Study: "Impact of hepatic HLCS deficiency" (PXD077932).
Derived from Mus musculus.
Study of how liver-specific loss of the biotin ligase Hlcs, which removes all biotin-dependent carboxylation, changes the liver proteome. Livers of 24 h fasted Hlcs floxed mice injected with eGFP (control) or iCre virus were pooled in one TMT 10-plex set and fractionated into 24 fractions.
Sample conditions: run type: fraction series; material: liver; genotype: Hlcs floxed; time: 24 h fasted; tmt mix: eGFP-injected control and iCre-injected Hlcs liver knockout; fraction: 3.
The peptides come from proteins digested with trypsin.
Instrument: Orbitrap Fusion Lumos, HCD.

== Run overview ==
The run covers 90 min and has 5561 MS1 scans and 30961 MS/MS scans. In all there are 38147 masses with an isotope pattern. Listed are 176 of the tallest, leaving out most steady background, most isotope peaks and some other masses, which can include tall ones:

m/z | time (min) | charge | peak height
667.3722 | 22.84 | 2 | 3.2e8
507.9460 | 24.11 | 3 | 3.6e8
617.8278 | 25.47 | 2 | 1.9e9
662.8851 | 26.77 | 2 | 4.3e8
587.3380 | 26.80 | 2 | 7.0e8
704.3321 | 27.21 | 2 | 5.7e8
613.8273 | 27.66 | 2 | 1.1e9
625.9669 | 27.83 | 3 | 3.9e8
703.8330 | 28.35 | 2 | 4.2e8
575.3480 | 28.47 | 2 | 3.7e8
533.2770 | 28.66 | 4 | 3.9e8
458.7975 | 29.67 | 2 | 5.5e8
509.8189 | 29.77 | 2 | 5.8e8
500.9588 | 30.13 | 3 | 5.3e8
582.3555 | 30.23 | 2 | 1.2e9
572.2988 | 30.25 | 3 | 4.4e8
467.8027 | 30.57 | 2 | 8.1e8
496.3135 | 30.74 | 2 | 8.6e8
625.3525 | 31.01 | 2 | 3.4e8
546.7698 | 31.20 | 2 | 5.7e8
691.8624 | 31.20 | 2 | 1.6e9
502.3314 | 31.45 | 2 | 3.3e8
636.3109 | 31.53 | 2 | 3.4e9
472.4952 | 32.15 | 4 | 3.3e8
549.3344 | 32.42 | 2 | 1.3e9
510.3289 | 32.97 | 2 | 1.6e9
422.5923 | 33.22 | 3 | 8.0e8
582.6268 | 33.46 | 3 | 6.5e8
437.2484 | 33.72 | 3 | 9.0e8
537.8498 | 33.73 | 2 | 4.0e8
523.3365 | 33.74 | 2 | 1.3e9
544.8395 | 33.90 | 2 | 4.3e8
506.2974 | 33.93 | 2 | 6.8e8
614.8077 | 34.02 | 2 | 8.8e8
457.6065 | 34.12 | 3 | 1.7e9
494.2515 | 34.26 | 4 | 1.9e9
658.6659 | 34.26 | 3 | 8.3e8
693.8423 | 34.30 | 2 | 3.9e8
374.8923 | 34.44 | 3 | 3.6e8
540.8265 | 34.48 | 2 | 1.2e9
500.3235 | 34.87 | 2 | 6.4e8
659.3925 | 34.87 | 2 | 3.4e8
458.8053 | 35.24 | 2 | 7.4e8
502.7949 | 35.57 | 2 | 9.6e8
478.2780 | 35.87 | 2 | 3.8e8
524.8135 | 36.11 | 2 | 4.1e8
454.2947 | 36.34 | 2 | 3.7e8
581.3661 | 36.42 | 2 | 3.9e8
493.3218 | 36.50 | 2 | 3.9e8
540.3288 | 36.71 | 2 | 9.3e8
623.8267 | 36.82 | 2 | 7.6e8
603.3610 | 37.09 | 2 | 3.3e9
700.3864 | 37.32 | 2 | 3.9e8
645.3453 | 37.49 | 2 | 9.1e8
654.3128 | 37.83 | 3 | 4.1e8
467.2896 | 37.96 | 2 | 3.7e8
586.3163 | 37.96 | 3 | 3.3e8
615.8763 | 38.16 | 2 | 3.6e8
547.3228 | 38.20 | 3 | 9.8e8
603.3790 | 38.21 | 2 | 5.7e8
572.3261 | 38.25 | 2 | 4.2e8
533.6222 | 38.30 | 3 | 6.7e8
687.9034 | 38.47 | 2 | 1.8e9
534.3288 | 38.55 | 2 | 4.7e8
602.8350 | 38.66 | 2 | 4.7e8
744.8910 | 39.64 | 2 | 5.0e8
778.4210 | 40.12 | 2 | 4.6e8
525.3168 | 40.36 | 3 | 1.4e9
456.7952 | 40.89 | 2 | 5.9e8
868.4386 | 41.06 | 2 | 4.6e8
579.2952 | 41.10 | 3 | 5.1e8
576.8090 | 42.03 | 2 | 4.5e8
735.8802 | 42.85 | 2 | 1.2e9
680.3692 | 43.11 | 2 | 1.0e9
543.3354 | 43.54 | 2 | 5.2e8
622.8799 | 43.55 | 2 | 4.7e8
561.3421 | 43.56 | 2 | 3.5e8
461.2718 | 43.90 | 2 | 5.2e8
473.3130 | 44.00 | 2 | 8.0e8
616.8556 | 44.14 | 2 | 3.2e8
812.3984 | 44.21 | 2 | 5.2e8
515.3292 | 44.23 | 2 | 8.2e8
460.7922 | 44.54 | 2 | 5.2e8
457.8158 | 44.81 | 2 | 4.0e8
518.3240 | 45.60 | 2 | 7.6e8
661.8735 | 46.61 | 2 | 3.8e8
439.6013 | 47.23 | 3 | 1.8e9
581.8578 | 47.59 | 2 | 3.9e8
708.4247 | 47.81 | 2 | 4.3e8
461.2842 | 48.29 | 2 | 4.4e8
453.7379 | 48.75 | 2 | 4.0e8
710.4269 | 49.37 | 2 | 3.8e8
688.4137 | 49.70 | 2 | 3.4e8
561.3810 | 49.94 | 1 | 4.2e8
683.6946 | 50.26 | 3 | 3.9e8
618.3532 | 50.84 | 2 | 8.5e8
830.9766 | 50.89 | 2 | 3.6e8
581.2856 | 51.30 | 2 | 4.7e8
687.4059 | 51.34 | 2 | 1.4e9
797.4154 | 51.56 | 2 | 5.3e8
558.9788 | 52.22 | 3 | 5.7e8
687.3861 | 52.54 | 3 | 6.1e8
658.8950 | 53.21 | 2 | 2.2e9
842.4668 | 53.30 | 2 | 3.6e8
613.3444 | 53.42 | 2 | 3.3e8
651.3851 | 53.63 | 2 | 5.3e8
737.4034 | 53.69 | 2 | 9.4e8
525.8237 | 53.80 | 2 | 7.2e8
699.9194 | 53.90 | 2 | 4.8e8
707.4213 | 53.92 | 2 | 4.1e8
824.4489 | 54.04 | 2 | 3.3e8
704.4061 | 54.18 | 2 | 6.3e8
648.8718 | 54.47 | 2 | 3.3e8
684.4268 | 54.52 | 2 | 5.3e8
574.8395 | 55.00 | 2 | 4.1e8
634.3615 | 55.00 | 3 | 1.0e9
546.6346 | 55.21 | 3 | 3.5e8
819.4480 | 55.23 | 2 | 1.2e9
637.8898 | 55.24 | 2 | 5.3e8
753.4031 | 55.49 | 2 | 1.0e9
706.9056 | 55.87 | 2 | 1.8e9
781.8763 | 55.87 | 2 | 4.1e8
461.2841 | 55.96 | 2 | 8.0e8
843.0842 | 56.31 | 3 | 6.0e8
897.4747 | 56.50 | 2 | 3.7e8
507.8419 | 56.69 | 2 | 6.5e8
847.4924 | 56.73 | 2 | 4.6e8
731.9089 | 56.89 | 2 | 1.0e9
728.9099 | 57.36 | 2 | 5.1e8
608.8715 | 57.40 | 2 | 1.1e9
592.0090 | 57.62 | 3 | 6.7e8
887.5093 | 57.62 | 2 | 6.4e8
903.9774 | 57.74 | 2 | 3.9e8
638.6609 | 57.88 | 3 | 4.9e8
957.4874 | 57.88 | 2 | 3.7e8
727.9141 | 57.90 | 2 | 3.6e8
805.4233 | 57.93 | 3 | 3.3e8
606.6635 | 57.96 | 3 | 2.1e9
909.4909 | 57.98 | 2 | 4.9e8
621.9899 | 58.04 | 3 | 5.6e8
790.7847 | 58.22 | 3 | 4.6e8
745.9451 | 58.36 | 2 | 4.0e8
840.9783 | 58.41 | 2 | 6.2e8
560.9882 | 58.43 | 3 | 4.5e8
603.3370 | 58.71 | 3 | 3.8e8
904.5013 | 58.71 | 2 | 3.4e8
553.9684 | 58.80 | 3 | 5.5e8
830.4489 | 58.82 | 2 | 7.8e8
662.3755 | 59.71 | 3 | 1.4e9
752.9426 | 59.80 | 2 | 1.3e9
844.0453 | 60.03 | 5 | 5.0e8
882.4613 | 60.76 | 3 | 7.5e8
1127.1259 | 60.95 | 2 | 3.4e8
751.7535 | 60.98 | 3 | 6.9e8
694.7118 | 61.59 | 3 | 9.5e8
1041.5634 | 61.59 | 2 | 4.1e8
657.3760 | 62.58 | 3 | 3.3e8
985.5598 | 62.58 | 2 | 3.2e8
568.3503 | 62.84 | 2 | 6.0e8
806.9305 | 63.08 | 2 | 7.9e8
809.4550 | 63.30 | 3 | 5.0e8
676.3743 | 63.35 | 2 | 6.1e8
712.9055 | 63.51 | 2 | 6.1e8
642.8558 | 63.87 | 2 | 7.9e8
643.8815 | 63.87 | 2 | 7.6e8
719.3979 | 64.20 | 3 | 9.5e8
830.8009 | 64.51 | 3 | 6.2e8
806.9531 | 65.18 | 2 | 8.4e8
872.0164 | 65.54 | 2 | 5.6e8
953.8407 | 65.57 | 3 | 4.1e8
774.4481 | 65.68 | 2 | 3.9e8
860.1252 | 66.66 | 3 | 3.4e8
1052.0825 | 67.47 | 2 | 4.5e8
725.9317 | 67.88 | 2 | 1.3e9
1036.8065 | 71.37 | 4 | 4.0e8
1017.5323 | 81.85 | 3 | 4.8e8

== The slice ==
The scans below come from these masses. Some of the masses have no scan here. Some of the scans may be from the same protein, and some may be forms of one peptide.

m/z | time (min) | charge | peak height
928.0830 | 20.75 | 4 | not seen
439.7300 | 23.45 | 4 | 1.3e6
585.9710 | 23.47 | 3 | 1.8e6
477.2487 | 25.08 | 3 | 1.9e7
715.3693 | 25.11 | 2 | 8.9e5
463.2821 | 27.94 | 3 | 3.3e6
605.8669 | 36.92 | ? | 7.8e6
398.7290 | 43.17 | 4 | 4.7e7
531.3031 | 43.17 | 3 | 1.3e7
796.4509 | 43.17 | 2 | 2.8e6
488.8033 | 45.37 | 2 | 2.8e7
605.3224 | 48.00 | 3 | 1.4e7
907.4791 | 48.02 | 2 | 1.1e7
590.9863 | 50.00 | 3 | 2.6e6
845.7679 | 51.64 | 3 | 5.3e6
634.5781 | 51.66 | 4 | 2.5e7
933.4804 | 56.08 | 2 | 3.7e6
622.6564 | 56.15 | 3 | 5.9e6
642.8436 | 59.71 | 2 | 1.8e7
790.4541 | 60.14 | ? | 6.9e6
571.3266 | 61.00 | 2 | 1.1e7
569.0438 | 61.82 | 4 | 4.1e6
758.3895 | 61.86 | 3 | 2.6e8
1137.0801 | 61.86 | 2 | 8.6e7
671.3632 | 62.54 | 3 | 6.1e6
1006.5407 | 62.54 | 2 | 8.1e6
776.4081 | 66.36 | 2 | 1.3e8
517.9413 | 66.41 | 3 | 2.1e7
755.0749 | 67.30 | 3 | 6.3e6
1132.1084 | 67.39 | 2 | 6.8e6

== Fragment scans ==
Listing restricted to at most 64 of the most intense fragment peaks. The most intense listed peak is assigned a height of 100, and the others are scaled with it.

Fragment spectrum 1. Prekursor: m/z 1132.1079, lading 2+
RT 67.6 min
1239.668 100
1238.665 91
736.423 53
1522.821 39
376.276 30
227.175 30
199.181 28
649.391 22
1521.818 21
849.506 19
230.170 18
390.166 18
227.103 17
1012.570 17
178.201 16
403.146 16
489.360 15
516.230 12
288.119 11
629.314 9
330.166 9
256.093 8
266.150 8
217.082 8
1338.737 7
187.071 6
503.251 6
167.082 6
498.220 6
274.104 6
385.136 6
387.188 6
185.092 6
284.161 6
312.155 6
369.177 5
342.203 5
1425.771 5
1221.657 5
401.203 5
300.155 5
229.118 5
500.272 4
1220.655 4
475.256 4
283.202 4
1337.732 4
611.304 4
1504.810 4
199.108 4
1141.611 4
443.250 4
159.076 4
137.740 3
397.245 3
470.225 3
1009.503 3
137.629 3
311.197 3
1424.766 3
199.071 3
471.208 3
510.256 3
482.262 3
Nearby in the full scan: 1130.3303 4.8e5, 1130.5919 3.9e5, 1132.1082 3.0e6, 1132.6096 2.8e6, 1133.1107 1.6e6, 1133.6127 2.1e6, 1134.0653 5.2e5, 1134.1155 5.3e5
Fragment matches:
internal TG	159.076
internal PS-H2O	167.082
internal PS	185.092
internal GE	187.071
internal DT-H2O	199.071
internal EP-CO	199.108
a2+	199.181
internal DT	217.082
internal EP	227.103
b2+	227.175
internal ID	229.118
whole tag	230.170
internal DTG-H2O	256.093
internal PSV-H2O	266.150
internal DTG	274.104
internal PSV	284.161
internal TGE	288.119
internal IDT-H2O	312.155
internal IDT	330.166
internal LID	342.203
y1+	376.276
internal IDTG	387.188
internal PEY	390.166
internal DTGE	403.146
internal LIDT	443.250
y2+	489.360
internal PEYI	503.251
internal PSVPE	510.256
y3+	649.391
y4+	736.423
y5+	849.506
y6+	1012.570
y7+	1141.611
y8-H2O+	1220.655
y8-H2O+ 13C	1221.657
y8+	1238.665
y8+ 13C	1239.668
y9+	1337.732
y10+	1424.766
y11+	1521.818
y11+ 13C	1522.821
Plausible peptides: {"ILIDTGEPSVPEYISC[+57.0215]LK[+229.1629]": "99%"}
From: Endoribonuclease LACTB2 (Lactb2, Q99KR3)

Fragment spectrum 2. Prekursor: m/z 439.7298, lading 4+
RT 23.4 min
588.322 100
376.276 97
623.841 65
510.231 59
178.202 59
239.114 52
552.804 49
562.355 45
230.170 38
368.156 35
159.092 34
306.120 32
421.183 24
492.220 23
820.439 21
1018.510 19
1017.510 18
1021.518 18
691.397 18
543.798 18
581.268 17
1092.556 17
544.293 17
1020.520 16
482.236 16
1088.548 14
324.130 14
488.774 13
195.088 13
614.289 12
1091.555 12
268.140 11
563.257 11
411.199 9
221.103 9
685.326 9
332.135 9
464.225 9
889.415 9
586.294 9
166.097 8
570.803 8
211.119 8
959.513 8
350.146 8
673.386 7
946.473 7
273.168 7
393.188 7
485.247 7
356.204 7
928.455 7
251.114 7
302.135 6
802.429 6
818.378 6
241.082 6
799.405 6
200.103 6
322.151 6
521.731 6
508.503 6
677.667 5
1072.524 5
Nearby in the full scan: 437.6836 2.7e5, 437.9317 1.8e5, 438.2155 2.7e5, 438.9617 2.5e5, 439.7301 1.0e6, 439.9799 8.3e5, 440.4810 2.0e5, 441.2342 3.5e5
Fragment matches:
imm(W)	159.092
internal AQ	200.103
a2+	211.119
b2-H2O+	221.103
whole tag	230.170
b2+	239.114
y2-NH3++	273.168
internal TEA	302.135
b3-H2O+	350.146
internal AQR	356.204
b3+	368.156
y1+	376.276
b4-H2O+	421.183
a5+	482.236
internal AQRE	485.247
y5++	488.774
b5-H2O+	492.220
b5+	510.231
y6-H2O++	543.798
y6-NH3++	544.293
y6++	552.804
y2+	562.355
b6-H2O+	563.257
b6+	581.268
y7++	588.322
y8++	623.841
y3-H2O+	673.386
y3+	691.397
y4-H2O+	802.429
y4+	820.439
y5-NH3+	959.513
Plausible peptides: {"HTEAAAAQREEWK[+229.1629]": "99%"}
From: Heterogeneous nuclear ribonucleoprotein D0 (Hnrnpd, Q60668)

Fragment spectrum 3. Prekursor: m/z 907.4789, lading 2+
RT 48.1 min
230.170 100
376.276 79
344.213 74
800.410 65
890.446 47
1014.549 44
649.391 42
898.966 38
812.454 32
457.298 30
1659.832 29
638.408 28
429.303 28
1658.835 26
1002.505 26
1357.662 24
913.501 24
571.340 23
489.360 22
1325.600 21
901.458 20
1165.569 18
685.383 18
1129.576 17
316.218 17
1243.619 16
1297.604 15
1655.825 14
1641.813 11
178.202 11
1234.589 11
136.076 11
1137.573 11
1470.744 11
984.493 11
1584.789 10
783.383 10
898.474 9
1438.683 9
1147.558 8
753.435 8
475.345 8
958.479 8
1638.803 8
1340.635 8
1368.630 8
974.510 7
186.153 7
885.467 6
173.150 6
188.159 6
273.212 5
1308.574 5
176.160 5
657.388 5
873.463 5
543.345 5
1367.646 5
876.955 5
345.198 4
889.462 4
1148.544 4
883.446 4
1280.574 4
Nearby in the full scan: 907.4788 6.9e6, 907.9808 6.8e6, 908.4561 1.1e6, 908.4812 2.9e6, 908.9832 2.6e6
Fragment matches:
imm(Y)	136.076
whole tag	230.170
a1+	316.218
b1+	344.213
y1+	376.276
a2+	429.303
b2+	457.298
y2+	489.360
a3+	543.345
b3+	571.340
y3+	649.391
a4+	657.388
b4+	685.383
b5-NH3+	783.383
b5+	800.410
y4+	812.454
a6+	873.463
b6-H2O+	883.446
precursor-H2O++	898.474
precursor-NH3++	898.966
b6+	901.458
y5+	913.501
a7+	974.510
b7-H2O+	984.493
b7+	1002.505
y6+	1014.549
y7+	1129.576
a8+	1137.573
b8-H2O+	1147.558
b8-NH3+	1148.544
b8+	1165.569
y8+	1243.619
a9+	1297.604
b9-NH3+	1308.574
b9+	1325.600
y9-NH3+	1340.635
y9+	1357.662
b10+	1438.683
y10+	1470.744
Plausible peptides: {"[+229.1629]-NINNDTTYC[+57.0215]IK[+229.1629]": "99%"}
From: Endoribonuclease LACTB2 (Lactb2, Q99KR3)

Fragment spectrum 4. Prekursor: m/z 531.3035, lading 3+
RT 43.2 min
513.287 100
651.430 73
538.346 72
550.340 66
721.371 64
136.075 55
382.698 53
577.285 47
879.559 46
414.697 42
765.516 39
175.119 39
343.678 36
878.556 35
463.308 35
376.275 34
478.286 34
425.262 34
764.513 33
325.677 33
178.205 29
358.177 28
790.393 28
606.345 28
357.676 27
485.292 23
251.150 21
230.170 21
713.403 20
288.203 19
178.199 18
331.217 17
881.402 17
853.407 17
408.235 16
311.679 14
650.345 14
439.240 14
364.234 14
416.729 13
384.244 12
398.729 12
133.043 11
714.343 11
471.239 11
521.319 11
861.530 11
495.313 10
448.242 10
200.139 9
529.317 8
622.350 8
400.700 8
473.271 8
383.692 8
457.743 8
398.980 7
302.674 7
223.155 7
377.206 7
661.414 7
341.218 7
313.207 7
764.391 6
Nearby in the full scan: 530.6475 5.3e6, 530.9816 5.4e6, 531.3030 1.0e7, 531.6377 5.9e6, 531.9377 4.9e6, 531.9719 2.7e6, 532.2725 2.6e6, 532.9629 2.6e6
Fragment matches:
y1+	175.119
whole tag	230.170
y2+	288.203
internal NLL	341.218
b4++	357.676
internal LLH	364.234
b1+	377.206
b2-CH4SO+	384.244
y3-NH3+	408.235
b5++	414.697
y3+	425.262
b2+	448.242
b6++	471.239
b3-CH4SO+	513.287
y4-NH3+	521.319
y4+	538.346
b3+	577.285
b4-CH4SO+	650.345
y5+	651.430
b4+	714.343
b5-CH4SO+	764.391
y6+	764.513
y7-NH3+	861.530
y7+	878.556
Plausible peptides: {"[+229.1629]-M[+15.9949]AEHNLLLHLR": "99%"}
From: Endoribonuclease LACTB2 (Lactb2, Q99KR3)
Probable second peptide in the scan: [+229.1629]-TFQDC[+57.0215]YSSK[+229.1629], charge 3, m/z 531.94; its peaks: y1+ 376.275, y2+ 463.308, b2+ 478.286, y3+ 550.340, b3+ 606.345, y4+ 713.403, b4+ 721.371, b5+ 881.402

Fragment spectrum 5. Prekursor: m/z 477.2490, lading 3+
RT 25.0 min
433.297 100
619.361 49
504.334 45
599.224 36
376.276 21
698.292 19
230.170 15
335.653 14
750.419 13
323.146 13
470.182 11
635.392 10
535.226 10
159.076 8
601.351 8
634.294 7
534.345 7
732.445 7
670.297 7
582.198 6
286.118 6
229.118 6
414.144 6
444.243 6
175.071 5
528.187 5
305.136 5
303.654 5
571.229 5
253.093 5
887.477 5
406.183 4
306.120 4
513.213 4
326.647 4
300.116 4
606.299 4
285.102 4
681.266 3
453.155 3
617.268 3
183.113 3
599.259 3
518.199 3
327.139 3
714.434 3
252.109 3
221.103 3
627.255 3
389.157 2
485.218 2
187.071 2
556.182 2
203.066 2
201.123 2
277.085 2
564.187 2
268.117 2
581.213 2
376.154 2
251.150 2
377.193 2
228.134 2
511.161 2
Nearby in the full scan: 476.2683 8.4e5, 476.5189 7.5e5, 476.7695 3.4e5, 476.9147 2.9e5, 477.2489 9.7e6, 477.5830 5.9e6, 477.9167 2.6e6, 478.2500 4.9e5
Fragment matches:
internal DA-CO	159.076
internal DA	187.071
internal EV-CO	201.123
internal EV	229.118
whole tag	230.170
internal NH	252.109
internal M[+15.9949]E	277.085
internal HM[+15.9949]	285.102
b5++	300.116
b3-H2O+	305.136
b3-NH3+	306.120
b3+	323.146
internal M[+15.9949]EV	376.154
y1+	376.276
b4-CH4SO+	406.183
internal HM[+15.9949]E	414.144
y2+	433.297
b4-NH3+	453.155
b4+	470.182
y3+	504.334
internal HM[+15.9949]EV	513.213
internal NHM[+15.9949]E	528.187
b5-CH4SO+	535.226
a5+	571.229
b5-H2O+	581.213
b5-NH3+	582.198
b5+	599.224
y4-H2O+	601.351
y4+	619.361
b6-CH4SO+	634.294
a6+	670.297
b6-NH3+	681.266
b6+	698.292
y5-H2O+	714.434
y5+	732.445
Plausible peptides: {"ANHM[+15.9949]EVLDAGK[+229.1629]": "99%"}
From: Purine nucleoside phosphorylase (Pnp, P23492)

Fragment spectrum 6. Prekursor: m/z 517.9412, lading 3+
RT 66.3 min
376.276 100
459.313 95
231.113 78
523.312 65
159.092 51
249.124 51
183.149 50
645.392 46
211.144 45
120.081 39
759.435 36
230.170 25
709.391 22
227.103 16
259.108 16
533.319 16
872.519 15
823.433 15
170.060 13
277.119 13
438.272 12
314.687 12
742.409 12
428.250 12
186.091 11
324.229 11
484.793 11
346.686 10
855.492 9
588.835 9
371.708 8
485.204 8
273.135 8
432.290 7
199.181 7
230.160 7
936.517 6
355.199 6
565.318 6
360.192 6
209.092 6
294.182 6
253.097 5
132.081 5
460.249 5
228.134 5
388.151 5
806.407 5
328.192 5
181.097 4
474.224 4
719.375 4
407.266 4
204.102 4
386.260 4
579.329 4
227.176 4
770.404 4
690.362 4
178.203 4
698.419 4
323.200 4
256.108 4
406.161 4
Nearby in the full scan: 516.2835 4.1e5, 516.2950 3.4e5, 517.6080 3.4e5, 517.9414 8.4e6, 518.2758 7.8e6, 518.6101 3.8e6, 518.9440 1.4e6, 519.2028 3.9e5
Fragment matches:
imm(F)	120.081
imm(W)	159.092
whole tag	230.170
a2+	249.124
b2-H2O+	259.108
b2+	277.119
y3-CH4SO++	323.200
internal PLL	324.229
y3-NH3++	346.686
y3++	355.199
y1+	376.276
b3-H2O+	388.151
b3+	406.161
internal PLLN	438.272
y2-CH4SO+	459.313
y5-NH3++	460.249
b4-H2O+	485.204
y2+	523.312
y7-NH3++	565.318
y3-CH4SO+	645.392
y3+	709.391
y4-CH4SO+	759.435
y4-NH3+	806.407
y4+	823.433
y5-CH4SO+	872.519
y5+	936.517
Plausible peptides: {"EFEPLLNWM[+15.9949]K[+229.1629]": "99%"}
From: Endoplasmin (Hsp90b1, P08113)

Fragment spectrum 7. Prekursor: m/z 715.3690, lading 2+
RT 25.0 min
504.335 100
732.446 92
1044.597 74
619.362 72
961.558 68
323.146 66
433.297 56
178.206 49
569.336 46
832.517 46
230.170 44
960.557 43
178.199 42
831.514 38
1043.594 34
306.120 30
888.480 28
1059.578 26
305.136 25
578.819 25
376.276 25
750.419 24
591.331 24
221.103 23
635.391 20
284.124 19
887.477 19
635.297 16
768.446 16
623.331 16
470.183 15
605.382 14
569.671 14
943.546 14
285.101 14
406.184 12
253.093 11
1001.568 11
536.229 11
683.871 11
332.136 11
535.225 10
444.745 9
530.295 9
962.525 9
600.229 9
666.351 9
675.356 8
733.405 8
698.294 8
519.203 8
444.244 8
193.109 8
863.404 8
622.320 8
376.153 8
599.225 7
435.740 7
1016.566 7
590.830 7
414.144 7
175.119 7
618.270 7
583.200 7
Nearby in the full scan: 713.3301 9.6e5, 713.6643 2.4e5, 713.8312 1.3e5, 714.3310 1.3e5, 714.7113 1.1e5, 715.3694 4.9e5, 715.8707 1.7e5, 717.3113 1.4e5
Same neutral mass as scan 5, in a different charge state and at about the same time. Recurring here: scan 5's b4+, b5+, b6+, y1+, y2+, y3+, y4+ and y5+.
Fragment matches:
whole tag	230.170
b3-H2O+	305.136
b3-NH3+	306.120
b3+	323.146
internal M[+15.9949]EV	376.153
y1+	376.276
b4-CH4SO+	406.184
internal HM[+15.9949]E	414.144
y2+	433.297
b4+	470.183
y3+	504.335
b5-CH4SO+	535.225
b5+	599.225
y4+	619.362
b6+	698.294
y5+	732.446
y6+	831.514
y7+	960.557
y8-CH4SO+	1043.594
Plausible peptides: {"ANHM[+15.9949]EVLDAGK[+229.1629]": "99%"}
From: Purine nucleoside phosphorylase (Pnp, P23492)

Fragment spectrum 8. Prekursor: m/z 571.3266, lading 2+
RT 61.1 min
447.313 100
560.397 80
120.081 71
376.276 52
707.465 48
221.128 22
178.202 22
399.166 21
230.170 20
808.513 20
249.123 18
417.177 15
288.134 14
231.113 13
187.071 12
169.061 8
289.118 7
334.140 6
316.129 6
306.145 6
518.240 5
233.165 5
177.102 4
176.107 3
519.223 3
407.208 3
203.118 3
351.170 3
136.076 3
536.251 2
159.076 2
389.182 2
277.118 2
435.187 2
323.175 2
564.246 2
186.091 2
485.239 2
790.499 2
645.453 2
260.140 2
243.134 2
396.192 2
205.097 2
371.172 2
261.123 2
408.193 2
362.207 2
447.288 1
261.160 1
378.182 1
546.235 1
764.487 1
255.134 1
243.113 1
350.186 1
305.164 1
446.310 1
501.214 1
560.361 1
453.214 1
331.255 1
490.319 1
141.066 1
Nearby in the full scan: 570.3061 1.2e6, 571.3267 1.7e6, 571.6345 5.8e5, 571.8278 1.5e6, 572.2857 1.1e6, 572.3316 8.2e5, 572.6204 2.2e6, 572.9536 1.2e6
Fragment matches:
imm(F)	120.081
a2+	159.076
b2-H2O+	169.061
internal GF-CO	177.102
b2+	187.071
internal GF	205.097
internal FT-CO	221.128
whole tag	230.170
internal FT-H2O	231.113
internal FL-CO	233.165
internal FT	249.123
internal FL	261.160
a3+	306.145
b3-H2O+	316.129
b3+	334.140
internal TFL	362.207
y1+	376.276
internal FTF-H2O	378.182
internal FTF	396.192
b4-H2O+	417.177
b4+	435.187
y2+	447.313
internal GFTF	453.214
y3+	560.397
b5-H2O+	564.246
y4+	707.465
y5-H2O+	790.499
y5+	808.513
Plausible peptides: {"EGFTFLAK[+229.1629]": "99%"}
From: Ubiquitin-like modifier-activating enzyme ATG7 (Atg7, Q9D906)

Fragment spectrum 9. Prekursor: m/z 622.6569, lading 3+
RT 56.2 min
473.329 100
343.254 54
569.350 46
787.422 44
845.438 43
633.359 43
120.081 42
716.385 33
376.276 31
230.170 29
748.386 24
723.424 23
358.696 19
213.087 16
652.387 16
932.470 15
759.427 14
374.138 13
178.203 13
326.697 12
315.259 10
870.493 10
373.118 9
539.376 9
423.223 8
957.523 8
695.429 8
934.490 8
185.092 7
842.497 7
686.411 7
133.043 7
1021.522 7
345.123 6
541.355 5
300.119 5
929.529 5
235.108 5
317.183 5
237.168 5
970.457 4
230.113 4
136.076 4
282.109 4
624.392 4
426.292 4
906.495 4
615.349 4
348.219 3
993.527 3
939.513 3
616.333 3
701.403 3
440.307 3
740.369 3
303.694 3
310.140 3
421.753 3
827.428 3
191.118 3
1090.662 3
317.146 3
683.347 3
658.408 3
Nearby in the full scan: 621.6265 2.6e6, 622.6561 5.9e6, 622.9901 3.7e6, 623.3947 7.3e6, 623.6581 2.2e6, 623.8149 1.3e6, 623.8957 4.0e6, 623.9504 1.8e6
Fragment matches:
imm(F)	120.081
imm(C(cam))	133.043
internal SP	185.092
internal PD	213.087
whole tag	230.170
internal FS	235.108
y2++	237.168
internal SPD-H2O	282.109
internal SPD	300.119
a1+	315.259
y3++	317.183
b1+	343.254
internal PDC[+57.0215]	373.118
internal PEM[+15.9949]	374.138
y1+	376.276
y5++	423.223
b2+	440.307
y2+	473.329
a3+	541.355
b3+	569.350
y3-H2O+	615.349
y3-NH3+	616.333
y3+	633.359
b4-CH4SO+	652.387
b4+	716.385
b5-CH4SO+	723.424
y4+	748.386
a5+	759.427
b5+	787.422
y5-H2O+	827.428
y5+	845.438
b6-CH4SO+	870.493
a6+	906.495
y6+	932.470
b6+	934.490
b7-CH4SO+	957.523
a7+	993.527
b7+	1021.522
Plausible peptides: {"[+229.1629]-LPEM[+15.9949]AFSPDC[+57.0215]PK[+229.1629]": "99%"}
From: Ubiquitin-like modifier-activating enzyme ATG7 (Atg7, Q9D906)

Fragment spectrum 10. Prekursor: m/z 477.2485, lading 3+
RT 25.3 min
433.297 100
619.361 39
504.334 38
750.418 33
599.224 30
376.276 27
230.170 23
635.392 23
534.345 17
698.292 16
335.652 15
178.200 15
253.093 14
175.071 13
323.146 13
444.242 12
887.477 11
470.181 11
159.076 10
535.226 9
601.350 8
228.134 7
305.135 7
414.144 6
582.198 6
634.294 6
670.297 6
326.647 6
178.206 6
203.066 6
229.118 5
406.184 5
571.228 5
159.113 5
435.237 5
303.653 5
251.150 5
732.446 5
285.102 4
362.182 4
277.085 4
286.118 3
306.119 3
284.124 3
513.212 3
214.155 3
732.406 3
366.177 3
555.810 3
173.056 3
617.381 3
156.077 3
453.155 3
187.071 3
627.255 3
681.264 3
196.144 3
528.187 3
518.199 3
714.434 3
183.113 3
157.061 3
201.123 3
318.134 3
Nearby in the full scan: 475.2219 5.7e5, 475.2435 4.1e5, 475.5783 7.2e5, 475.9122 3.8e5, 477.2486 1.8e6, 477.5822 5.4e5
Same neutral mass as scan 7, in a different charge state and at about the same time. Recurring here: that scan's b4+, b5+, b6+, y1+, y2+, y3+, y4+ and y5+.
Fragment matches:
internal DA-CO	159.076
internal DA	187.071
internal EV-CO	201.123
internal EV	229.118
whole tag	230.170
internal M[+15.9949]E	277.085
internal HM[+15.9949]	285.102
b3-H2O+	305.135
b3-NH3+	306.119
b3+	323.146
y1+	376.276
b4-CH4SO+	406.184
internal HM[+15.9949]E	414.144
y2+	433.297
b4-NH3+	453.155
b4+	470.181
y3+	504.334
internal HM[+15.9949]EV	513.212
internal NHM[+15.9949]E	528.187
b5-CH4SO+	535.226
a5+	571.228
b5-NH3+	582.198
b5+	599.224
y4-H2O+	601.350
y4+	619.361
b6-CH4SO+	634.294
a6+	670.297
b6-NH3+	681.264
b6+	698.292
y5-H2O+	714.434
y5+	732.446
Plausible peptides: {"ANHM[+15.9949]EVLDAGK[+229.1629]": "99%"}
From: Purine nucleoside phosphorylase (Pnp, P23492)

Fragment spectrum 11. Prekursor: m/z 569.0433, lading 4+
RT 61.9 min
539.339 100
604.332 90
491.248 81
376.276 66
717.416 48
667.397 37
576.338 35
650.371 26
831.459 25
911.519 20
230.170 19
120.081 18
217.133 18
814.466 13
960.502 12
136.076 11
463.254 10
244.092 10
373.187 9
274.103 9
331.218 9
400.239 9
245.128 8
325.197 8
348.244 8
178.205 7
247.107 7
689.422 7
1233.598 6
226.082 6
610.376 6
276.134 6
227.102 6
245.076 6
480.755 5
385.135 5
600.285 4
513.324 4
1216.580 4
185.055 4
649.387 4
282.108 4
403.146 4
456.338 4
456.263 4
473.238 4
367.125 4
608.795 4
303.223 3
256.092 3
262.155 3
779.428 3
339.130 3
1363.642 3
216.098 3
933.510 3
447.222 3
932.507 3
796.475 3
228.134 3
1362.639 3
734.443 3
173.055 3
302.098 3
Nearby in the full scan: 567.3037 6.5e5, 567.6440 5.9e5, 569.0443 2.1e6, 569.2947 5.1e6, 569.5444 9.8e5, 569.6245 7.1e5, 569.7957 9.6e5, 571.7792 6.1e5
Fragment matches:
imm(F)	120.081
imm(Y)	136.076
internal GD	173.055
internal NE-CO	216.098
internal PF-CO	217.133
internal NE-H2O	226.082
internal EP	227.102
internal LN	228.134
whole tag	230.170
internal NE	244.092
internal DE	245.076
internal PF	245.128
internal TGD-H2O	256.092
internal TGD	274.103
internal FQ	276.134
internal GDE	302.098
a1+	303.223
b1+	331.218
internal PFQ	373.187
y1+	376.276
internal ETGD	403.146
y5++	456.263
a2+	463.254
b2-H2O+	473.238
b2+	491.248
y2+	539.339
a3+	576.338
b3+	604.332
y3-H2O+	649.387
y3-NH3+	650.371
y3+	667.397
a4+	689.422
b4+	717.416
y4+	814.466
b5+	831.459
y5+	911.519
a6+	932.507
a6+ 13C	933.510
b6+	960.502
b9-NH3+	1216.580
b9+	1233.598
b10+	1362.639
b10+ 13C	1363.642
Plausible peptides: {"[+229.1629]-TC[+57.0215]LLNETGDEPFQYK[+229.1629]": "99%"}
From: Glutamine synthetase (Glul, P15105)

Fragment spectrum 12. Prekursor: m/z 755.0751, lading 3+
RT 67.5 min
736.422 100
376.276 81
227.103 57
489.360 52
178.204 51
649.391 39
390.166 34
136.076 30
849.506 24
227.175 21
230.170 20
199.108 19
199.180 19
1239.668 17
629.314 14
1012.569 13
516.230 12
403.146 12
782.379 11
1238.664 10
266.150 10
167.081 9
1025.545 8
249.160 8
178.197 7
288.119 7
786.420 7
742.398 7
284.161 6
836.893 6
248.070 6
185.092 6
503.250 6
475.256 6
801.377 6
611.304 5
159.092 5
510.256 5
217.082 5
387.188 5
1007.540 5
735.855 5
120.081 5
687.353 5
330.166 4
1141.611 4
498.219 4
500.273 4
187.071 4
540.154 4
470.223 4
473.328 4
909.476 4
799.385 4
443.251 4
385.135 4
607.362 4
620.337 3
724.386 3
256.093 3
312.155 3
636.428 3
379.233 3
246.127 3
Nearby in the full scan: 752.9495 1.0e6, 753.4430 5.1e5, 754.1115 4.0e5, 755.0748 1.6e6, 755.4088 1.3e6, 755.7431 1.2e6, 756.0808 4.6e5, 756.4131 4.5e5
Same neutral mass as scan 1, in a different charge state and at about the same time. The peaks in common include scan 1's y1+, y2+, y3+, y4+, y5+, y6+, y7+ and y8+.
Fragment matches:
imm(Y)	136.076
internal PS-H2O	167.081
internal PS	185.092
internal GE	187.071
internal EP-CO	199.108
a2+	199.180
internal DT	217.082
internal EP	227.103
b2+	227.175
whole tag	230.170
internal SC[+57.0215]	248.070
internal PSV-H2O	266.150
internal PSV	284.161
internal TGE	288.119
internal IDT-H2O	312.155
internal IDT	330.166
y1+	376.276
internal IDTG	387.188
internal PEY	390.166
internal DTGE	403.146
internal LIDT	443.251
y2+	489.360
internal PEYI	503.250
internal PSVPE	510.256
y3+	649.391
b7-H2O+	724.386
y4+	736.422
b7+	742.398
y5+	849.506
b10-H2O+	1007.540
y6+	1012.569
b10+	1025.545
y7+	1141.611
y8+	1238.664
Plausible peptides: {"ILIDTGEPSVPEYISC[+57.0215]LK[+229.1629]": "99%"}
From: Endoribonuclease LACTB2 (Lactb2, Q99KR3)

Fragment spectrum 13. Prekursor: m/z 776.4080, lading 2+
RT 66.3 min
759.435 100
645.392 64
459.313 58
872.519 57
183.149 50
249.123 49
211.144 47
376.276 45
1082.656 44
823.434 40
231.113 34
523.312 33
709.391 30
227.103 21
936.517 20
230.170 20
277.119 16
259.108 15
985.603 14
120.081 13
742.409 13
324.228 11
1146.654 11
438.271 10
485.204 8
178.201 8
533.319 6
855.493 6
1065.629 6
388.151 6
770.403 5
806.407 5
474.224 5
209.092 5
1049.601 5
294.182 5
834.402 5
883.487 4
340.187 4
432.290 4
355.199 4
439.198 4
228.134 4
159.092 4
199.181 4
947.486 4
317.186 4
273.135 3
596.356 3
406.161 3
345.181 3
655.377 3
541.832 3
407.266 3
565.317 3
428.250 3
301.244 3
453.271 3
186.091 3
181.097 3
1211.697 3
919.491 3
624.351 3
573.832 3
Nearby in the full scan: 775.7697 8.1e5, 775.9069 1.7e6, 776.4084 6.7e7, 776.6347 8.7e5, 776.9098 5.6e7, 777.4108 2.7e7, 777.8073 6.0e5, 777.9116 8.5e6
The same neutral mass as scan 6, in a different charge state and at about the same time. The peaks in common include that scan's b2+, b3+, y1+, y2+, y3+, y4+ and y5+.
Fragment matches:
imm(F)	120.081
imm(W)	159.092
whole tag	230.170
a2+	249.123
b2-H2O+	259.108
b2+	277.119
internal PLL	324.228
internal EPL	340.187
y1+	376.276
b3-H2O+	388.151
b3+	406.161
internal PLLN	438.271
internal EPLL	453.271
y2-CH4SO+	459.313
b4-H2O+	485.204
y2+	523.312
y7-CH4SO++	541.832
y7-NH3++	565.317
y7++	573.832
internal PLLNW	624.351
y3-CH4SO+	645.392
y3+	709.391
y4-CH4SO+	759.435
y4-NH3+	806.407
y4+	823.434
y5-CH4SO+	872.519
y5-NH3+	919.491
y5+	936.517
y6-CH4SO+	985.603
y6+	1049.601
y7-CH4SO+	1082.656
y7+	1146.654
y8-CH4SO+	1211.697
Plausible peptides: {"EFEPLLNWM[+15.9949]K[+229.1629]": "99%"}
From: Endoplasmin (Hsp90b1, P08113)

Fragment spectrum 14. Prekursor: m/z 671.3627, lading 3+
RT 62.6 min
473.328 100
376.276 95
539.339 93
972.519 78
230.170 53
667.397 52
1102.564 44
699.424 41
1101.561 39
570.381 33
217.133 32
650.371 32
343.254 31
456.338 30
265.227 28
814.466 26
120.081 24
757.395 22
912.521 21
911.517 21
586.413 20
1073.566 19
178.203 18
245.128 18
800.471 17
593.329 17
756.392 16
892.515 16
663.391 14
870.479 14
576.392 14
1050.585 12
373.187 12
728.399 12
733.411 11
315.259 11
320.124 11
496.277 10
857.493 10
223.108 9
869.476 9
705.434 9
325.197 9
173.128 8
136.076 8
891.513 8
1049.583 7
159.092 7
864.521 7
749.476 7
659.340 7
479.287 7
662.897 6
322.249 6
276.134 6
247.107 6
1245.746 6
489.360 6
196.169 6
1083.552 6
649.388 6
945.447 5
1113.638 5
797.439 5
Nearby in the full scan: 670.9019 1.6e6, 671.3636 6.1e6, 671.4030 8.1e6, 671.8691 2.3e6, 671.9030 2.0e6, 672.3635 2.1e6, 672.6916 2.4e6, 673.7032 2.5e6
Relative to scan 11, this peptide measures about 261.08 Da lighter. Recurring here: that scan's y1+, y2+, y3+, y4+ and y5+. Shifted by that mass: that scan's b3+ to 343.254 (b1+ here), b4+ to 456.338 (b2+ here), b5+ to 570.381 (b3+ here), b6+ to 699.424 (b4+ here), b9+ to 972.519 (b7+ here).
Fragment matches:
imm(F)	120.081
imm(Y)	136.076
internal PF-CO	217.133
whole tag	230.170
internal PF	245.128
internal FQ	276.134
a1+	315.259
b1+	343.254
internal PFQ	373.187
y1+	376.276
b2+	456.338
y2+	539.339
b3+	570.381
y3-H2O+	649.388
y3-NH3+	650.371
y3+	667.397
b4+	699.424
y4-NH3+	797.439
b5+	800.471
y4+	814.466
b6+	857.493
y5+	911.517
y5+ 13C	912.521
b7+	972.519
a8+	1073.566
b8-H2O+	1083.552
b8+	1101.561
b8+ 13C	1102.564
Plausible peptides: {"[+229.1629]-LLNETGDEPFQYK[+229.1629]": "99%"}
From: Glutamine synthetase (Glul, P15105)

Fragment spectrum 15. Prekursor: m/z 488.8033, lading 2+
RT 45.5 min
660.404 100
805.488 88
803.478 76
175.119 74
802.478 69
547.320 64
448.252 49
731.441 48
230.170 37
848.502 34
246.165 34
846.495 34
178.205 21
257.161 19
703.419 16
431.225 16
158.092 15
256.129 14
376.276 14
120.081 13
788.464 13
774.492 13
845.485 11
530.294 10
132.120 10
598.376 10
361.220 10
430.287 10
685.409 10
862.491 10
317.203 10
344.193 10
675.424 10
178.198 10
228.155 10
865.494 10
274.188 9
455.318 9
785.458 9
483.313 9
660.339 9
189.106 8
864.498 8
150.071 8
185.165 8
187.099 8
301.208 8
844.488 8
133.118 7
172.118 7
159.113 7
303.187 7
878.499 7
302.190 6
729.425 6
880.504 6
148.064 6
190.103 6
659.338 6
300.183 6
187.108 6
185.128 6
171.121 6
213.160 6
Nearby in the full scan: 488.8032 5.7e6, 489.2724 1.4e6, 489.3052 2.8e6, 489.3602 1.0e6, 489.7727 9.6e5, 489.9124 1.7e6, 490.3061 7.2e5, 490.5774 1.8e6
Fragment matches: nothing assigned
Plausible peptides: not identified

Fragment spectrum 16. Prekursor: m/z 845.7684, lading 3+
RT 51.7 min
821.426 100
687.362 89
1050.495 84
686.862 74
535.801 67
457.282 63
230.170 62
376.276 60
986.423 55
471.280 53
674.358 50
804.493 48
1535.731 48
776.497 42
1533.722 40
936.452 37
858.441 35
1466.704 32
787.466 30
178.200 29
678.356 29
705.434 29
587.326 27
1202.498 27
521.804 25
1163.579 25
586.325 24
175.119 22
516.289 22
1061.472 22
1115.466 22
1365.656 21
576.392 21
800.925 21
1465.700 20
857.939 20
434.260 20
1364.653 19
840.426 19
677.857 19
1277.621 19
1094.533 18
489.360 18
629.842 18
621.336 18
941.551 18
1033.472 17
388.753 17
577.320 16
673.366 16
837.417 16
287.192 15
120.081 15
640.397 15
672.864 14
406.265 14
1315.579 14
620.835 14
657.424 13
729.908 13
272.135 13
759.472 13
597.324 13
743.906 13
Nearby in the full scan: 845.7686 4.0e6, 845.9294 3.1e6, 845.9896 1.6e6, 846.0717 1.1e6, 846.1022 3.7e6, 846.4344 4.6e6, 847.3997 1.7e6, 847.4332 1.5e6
Fragment matches:
imm(F)	120.081
y1+	175.119
whole tag	230.170
y2-NH3+	272.135
b6++	471.280
y5+	516.289
b7++	535.801
b8-H2O++	577.320
b8++	586.325
y6+	587.326
b9-H2O++	620.835
b9-H2O++ 13C	621.336
b9++	629.842
b4-NH3+	640.397
b4+	657.424
y7+	674.358
b10-H2O++	677.857
b10-H2O++ 13C	678.356
b10++	686.862
b10++ 13C	687.362
a5+	776.497
b5-NH3+	787.466
b5+	804.493
y8+	821.426
b13++	857.939
b13++ 13C	858.441
y9+	936.452
b6+	941.551
y10-NH3+	1033.472
y10+	1050.495
y11+	1163.579
y12+	1277.621
y13+	1364.653
y13+ 13C	1365.656
y14+	1465.700
y14+ 13C	1466.704
Plausible peptides: {"[+229.1629]-RLTGFHETSNINDFSAGVANR": "99%"}
From: Glutamine synthetase (Glul, P15105)
Probable second peptide in the scan: [+229.1629]-GFYC[+57.0215]NDESIK[+229.1629], charge 2, m/z 845.93; its peaks: y1+ 376.276, b2+ 434.260, y2+ 489.360, y3+ 576.392, b3+ 597.324, y4+ 705.434, b6+ 986.423, y7+ 1094.533, b7+ 1115.466, b8+ 1202.498, b9+ 1315.579

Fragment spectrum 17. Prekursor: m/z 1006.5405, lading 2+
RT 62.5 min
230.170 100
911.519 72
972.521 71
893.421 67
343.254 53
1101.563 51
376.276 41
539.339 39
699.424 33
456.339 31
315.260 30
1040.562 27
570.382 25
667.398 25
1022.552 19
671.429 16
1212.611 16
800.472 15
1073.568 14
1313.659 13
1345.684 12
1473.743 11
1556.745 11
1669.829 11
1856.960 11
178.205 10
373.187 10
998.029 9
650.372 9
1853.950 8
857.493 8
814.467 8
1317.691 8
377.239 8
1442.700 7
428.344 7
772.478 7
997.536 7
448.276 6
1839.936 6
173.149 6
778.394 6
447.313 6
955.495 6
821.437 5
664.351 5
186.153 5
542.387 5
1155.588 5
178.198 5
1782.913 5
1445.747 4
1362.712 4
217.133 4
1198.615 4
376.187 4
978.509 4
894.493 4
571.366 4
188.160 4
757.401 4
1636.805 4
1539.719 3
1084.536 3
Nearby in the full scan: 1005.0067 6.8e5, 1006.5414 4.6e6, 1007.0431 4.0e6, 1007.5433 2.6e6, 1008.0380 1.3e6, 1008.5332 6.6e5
Same neutral mass as scan 14, in a different charge state and at about the same time. Shared peaks include that scan's b6+, b7+, b8+, y1+, y2+, y3+, y4+ and y5+.
Fragment matches:
whole tag	230.170
a1+	315.260
b1+	343.254
internal PFQ	373.187
y1+	376.276
a2+	428.344
b2+	456.339
y2+	539.339
a3+	542.387
b3+	570.382
y3-NH3+	650.372
y3+	667.398
a4+	671.429
b4+	699.424
a5+	772.478
b5+	800.472
y4+	814.467
b6+	857.493
y5-NH3+	894.493
y5+	911.519
b7-NH3+	955.495
b7+	972.521
precursor-H2O++	997.536
precursor-NH3++	998.029
y6-H2O+	1022.552
y6+	1040.562
a8+	1073.568
b8-NH3+	1084.536
b8+	1101.563
y7+	1155.588
b9+	1198.615
y8+	1212.611
y9+	1313.659
a10+	1317.691
b10+	1345.684
y10+	1442.700
a11+	1445.747
b11+	1473.743
y11-NH3+	1539.719
y11+	1556.745
b12+	1636.805
y12+	1669.829
Plausible peptides: {"[+229.1629]-LLNETGDEPFQYK[+229.1629]": "99%"}
From: Glutamine synthetase (Glul, P15105)

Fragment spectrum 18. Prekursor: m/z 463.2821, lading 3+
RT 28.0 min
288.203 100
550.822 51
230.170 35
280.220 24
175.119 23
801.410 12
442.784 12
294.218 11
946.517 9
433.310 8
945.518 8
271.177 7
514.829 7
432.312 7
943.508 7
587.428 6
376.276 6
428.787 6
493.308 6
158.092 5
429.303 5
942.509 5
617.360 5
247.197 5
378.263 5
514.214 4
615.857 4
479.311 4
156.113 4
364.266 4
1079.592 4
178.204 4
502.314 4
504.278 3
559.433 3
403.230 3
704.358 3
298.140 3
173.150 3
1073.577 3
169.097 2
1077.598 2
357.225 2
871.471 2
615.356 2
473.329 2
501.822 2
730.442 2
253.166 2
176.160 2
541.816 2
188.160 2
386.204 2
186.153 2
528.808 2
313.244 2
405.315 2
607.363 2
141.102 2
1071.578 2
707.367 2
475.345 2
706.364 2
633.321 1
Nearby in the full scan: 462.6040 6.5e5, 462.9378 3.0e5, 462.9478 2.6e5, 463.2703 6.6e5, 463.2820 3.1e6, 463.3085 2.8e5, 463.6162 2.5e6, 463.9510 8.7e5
Fragment matches:
internal PA-CO	141.102
y1-NH3+	158.092
internal PA	169.097
y1+	175.119
whole tag	230.170
y2-NH3+	271.177
y2+	288.203
b1++	294.218
internal PAE	298.140
b3++	378.263
y3-NH3+	386.204
y3+	403.230
b4++	442.784
b5++	493.308
y4+	504.278
internal PAETN[+0.9840]	514.214
b6-H2O++	541.816
b6++	550.822
a1+	559.433
b1+	587.428
b7++	607.363
y5+	633.321
y6+	704.358
y7+	801.410
Plausible peptides: {"[+229.1629]-K[+229.1629]PAETN[+0.9840]LR": "99%"}
From: Glutamine synthetase (Glul, P15105)

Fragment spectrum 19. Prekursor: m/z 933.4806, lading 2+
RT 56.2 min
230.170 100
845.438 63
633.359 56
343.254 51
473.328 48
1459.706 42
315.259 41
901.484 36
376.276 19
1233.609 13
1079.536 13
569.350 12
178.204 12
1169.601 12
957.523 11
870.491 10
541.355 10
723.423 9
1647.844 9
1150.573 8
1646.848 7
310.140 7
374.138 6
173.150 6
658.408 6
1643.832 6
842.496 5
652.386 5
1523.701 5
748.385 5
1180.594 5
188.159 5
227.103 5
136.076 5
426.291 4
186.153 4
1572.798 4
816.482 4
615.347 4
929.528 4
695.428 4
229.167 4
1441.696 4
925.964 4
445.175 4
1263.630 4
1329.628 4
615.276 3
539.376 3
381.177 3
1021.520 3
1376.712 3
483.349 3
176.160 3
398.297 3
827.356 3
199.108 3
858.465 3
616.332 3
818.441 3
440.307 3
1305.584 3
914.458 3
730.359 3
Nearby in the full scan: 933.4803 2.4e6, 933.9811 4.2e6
Same neutral mass as scan 9, at another charge and at about the same time. Shared peaks include that scan's b2+, b3+, b7+, y1+, y2+, y3+, y4+ and y5+.
Fragment matches:
internal PE-CO	199.108
internal PE	227.103
whole tag	230.170
a1+	315.259
b1+	343.254
internal PEM[+15.9949]	374.138
y1+	376.276
b2+	440.307
internal PEM[+15.9949]A	445.175
y2+	473.328
a3+	541.355
b3+	569.350
y3-H2O+	615.347
y3-NH3+	616.332
y3+	633.359
b4-CH4SO+	652.386
b5-CH4SO+	723.423
y4+	748.385
y5+	845.438
b6-CH4SO+	870.491
precursor-CH4SO++	901.484
y6-H2O+	914.458
b7-CH4SO+	957.523
b7+	1021.520
y7+	1079.536
y8+	1150.573
b9-CH4SO+	1169.601
b9+	1233.609
b10-CH4SO+	1329.628
y11-CH4SO+	1459.706
y11+	1523.701
Plausible peptides: {"[+229.1629]-LPEM[+15.9949]AFSPDC[+57.0215]PK[+229.1629]": "99%"}
From: Ubiquitin-like modifier-activating enzyme ATG7 (Atg7, Q9D906)

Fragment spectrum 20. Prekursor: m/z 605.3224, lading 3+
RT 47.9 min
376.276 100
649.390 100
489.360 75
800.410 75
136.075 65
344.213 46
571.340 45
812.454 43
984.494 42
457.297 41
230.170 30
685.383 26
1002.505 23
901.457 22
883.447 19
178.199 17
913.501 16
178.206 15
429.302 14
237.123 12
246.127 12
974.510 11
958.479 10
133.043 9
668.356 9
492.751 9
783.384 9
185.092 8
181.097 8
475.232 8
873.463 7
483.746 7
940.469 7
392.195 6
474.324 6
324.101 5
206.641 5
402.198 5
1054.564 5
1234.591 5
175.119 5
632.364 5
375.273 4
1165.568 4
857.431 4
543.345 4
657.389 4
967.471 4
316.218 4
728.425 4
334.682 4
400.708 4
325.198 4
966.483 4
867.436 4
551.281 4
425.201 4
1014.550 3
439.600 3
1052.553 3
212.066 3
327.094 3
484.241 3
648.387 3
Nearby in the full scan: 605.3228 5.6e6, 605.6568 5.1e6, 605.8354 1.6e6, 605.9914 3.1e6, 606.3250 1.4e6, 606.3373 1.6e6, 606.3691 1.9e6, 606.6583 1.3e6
The same neutral mass as scan 3, at another charge and at about the same time. Recurring here: scan 3's b7+, b8+, y1+, y2+, y3+, y4+, y5+ and y6+.
Fragment matches:
imm(C(cam))	133.043
imm(Y)	136.075
whole tag	230.170
a1+	316.218
internal YC[+57.0215]	324.101
y3++	325.198
b1+	344.213
y1+	376.276
a2+	429.302
b2+	457.297
y2+	489.360
a3+	543.345
b3+	571.340
y3-NH3+	632.364
y3+	649.390
a4+	657.389
b4-NH3+	668.356
b4+	685.383
b5-NH3+	783.384
b5+	800.410
y4+	812.454
a6+	873.463
b6-H2O+	883.447
b6+	901.457
y5+	913.501
a7+	974.510
b7-H2O+	984.494
b7+	1002.505
y6+	1014.550
b8+	1165.568
Plausible peptides: {"[+229.1629]-NINNDTTYC[+57.0215]IK[+229.1629]": "99%"}
From: Endoribonuclease LACTB2 (Lactb2, Q99KR3)

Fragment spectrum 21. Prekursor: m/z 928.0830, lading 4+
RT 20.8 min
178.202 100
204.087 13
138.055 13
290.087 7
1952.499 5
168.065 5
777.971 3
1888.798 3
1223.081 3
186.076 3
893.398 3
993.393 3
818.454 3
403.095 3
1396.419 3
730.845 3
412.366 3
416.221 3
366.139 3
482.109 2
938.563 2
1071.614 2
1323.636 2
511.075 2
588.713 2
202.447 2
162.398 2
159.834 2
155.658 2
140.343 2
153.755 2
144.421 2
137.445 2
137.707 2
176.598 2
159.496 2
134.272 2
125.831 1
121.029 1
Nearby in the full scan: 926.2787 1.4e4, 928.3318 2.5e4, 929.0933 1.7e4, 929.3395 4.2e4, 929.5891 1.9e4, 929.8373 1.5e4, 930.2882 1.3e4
Fragment matches: nothing assigned
Plausible peptides: unknown

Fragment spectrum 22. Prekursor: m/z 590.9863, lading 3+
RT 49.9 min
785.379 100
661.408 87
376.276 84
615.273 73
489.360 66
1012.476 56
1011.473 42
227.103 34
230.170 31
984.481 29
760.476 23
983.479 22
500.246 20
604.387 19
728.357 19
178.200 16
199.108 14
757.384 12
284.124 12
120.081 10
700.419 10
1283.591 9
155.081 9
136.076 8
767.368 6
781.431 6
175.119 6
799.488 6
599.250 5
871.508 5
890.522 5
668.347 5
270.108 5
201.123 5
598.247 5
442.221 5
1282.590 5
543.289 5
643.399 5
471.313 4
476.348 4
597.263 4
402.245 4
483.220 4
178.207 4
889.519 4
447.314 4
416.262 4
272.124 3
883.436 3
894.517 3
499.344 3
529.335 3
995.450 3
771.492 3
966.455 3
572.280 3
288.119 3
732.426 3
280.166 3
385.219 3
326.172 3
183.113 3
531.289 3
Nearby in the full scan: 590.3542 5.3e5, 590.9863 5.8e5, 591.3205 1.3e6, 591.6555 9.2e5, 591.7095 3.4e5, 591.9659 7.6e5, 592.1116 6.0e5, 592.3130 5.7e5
Fragment matches:
internal GP	155.081
internal PE-CO	199.108
internal PE	227.103
whole tag	230.170
internal VGD	272.124
internal GPE	284.124
internal PEV	326.172
y1+	376.276
b3+	385.219
b4-NH3+	483.220
y2+	489.360
b4+	500.246
b5-H2O+	597.263
b5-NH3+	598.247
y3+	604.387
b5+	615.273
y4-H2O+	643.399
y4+	661.408
b6+	728.357
a7+	757.384
y5+	760.476
b7-H2O+	767.368
b7+	785.379
y6-H2O+	871.508
y6+	889.519
a9+	983.479
b9+	1011.473
b12+	1282.590
Plausible peptides: {"REVDDLGPEVGDIK[+229.1629]": "99%"}
From: ATP-dependent RNA helicase DHX15 (Dhx15, O35286)

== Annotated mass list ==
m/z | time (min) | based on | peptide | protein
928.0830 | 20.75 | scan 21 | unknown | -
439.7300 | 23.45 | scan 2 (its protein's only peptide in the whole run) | HTEAAAAQREEWK[+229.1629] | Hnrnpd (rests on one peptide)
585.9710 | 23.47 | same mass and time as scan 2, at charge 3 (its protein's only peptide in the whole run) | HTEAAAAQREEWK[+229.1629] | Hnrnpd (rests on one peptide)
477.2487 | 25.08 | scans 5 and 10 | ANHM[+15.9949]EVLDAGK[+229.1629] | Pnp
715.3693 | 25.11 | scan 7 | ANHM[+15.9949]EVLDAGK[+229.1629] | Pnp
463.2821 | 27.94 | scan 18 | [+229.1629]-K[+229.1629]PAETN[+0.9840]LR | Glul
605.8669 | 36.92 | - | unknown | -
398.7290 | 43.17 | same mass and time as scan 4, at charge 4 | [+229.1629]-M[+15.9949]AEHNLLLHLR | Lactb2
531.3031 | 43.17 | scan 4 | [+229.1629]-M[+15.9949]AEHNLLLHLR | Lactb2
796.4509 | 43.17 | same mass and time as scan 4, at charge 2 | [+229.1629]-M[+15.9949]AEHNLLLHLR | Lactb2
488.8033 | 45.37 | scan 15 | unknown | -
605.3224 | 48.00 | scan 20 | [+229.1629]-NINNDTTYC[+57.0215]IK[+229.1629] | Lactb2
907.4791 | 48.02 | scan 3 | [+229.1629]-NINNDTTYC[+57.0215]IK[+229.1629] | Lactb2
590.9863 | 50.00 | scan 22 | REVDDLGPEVGDIK[+229.1629] | Dhx15
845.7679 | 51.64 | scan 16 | [+229.1629]-RLTGFHETSNINDFSAGVANR | Glul
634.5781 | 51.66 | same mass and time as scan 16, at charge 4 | [+229.1629]-RLTGFHETSNINDFSAGVANR | Glul
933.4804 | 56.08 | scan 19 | [+229.1629]-LPEM[+15.9949]AFSPDC[+57.0215]PK[+229.1629] | Atg7
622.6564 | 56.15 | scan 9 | [+229.1629]-LPEM[+15.9949]AFSPDC[+57.0215]PK[+229.1629] | Atg7
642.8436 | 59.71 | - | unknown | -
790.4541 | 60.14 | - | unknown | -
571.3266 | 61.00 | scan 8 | EGFTFLAK[+229.1629] | Atg7
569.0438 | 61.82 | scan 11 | [+229.1629]-TC[+57.0215]LLNETGDEPFQYK[+229.1629] | Glul
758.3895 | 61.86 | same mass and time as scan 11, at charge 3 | [+229.1629]-TC[+57.0215]LLNETGDEPFQYK[+229.1629] | Glul
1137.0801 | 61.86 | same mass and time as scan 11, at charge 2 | [+229.1629]-TC[+57.0215]LLNETGDEPFQYK[+229.1629] | Glul
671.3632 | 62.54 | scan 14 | [+229.1629]-LLNETGDEPFQYK[+229.1629] | Glul
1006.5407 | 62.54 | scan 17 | [+229.1629]-LLNETGDEPFQYK[+229.1629] | Glul
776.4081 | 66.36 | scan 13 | EFEPLLNWM[+15.9949]K[+229.1629] | Hsp90b1
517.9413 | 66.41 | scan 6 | EFEPLLNWM[+15.9949]K[+229.1629] | Hsp90b1
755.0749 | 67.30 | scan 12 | ILIDTGEPSVPEYISC[+57.0215]LK[+229.1629] | Lactb2
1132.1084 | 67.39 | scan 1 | ILIDTGEPSVPEYISC[+57.0215]LK[+229.1629] | Lactb2

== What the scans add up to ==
- Scans 1, 3, 4, 12 and 20: 3 peptides of Endoribonuclease LACTB2 (Lactb2, Q99KR3). These scans cover residues 43-60, 92-102 and 256-266 of its 288 residues.
- Scans 8, 9 and 19: 2 peptides of Ubiquitin-like modifier-activating enzyme ATG7 (Atg7, Q9D906). These scans cover residues 285-296 and 655-662 of its 698 residues.
- Scans 11, 14, 16, 17 and 18: 4 peptides of Glutamine synthetase (Glul, P15105). These scans cover residues 107-114, 299-319 and 358-372 of its 373 residues.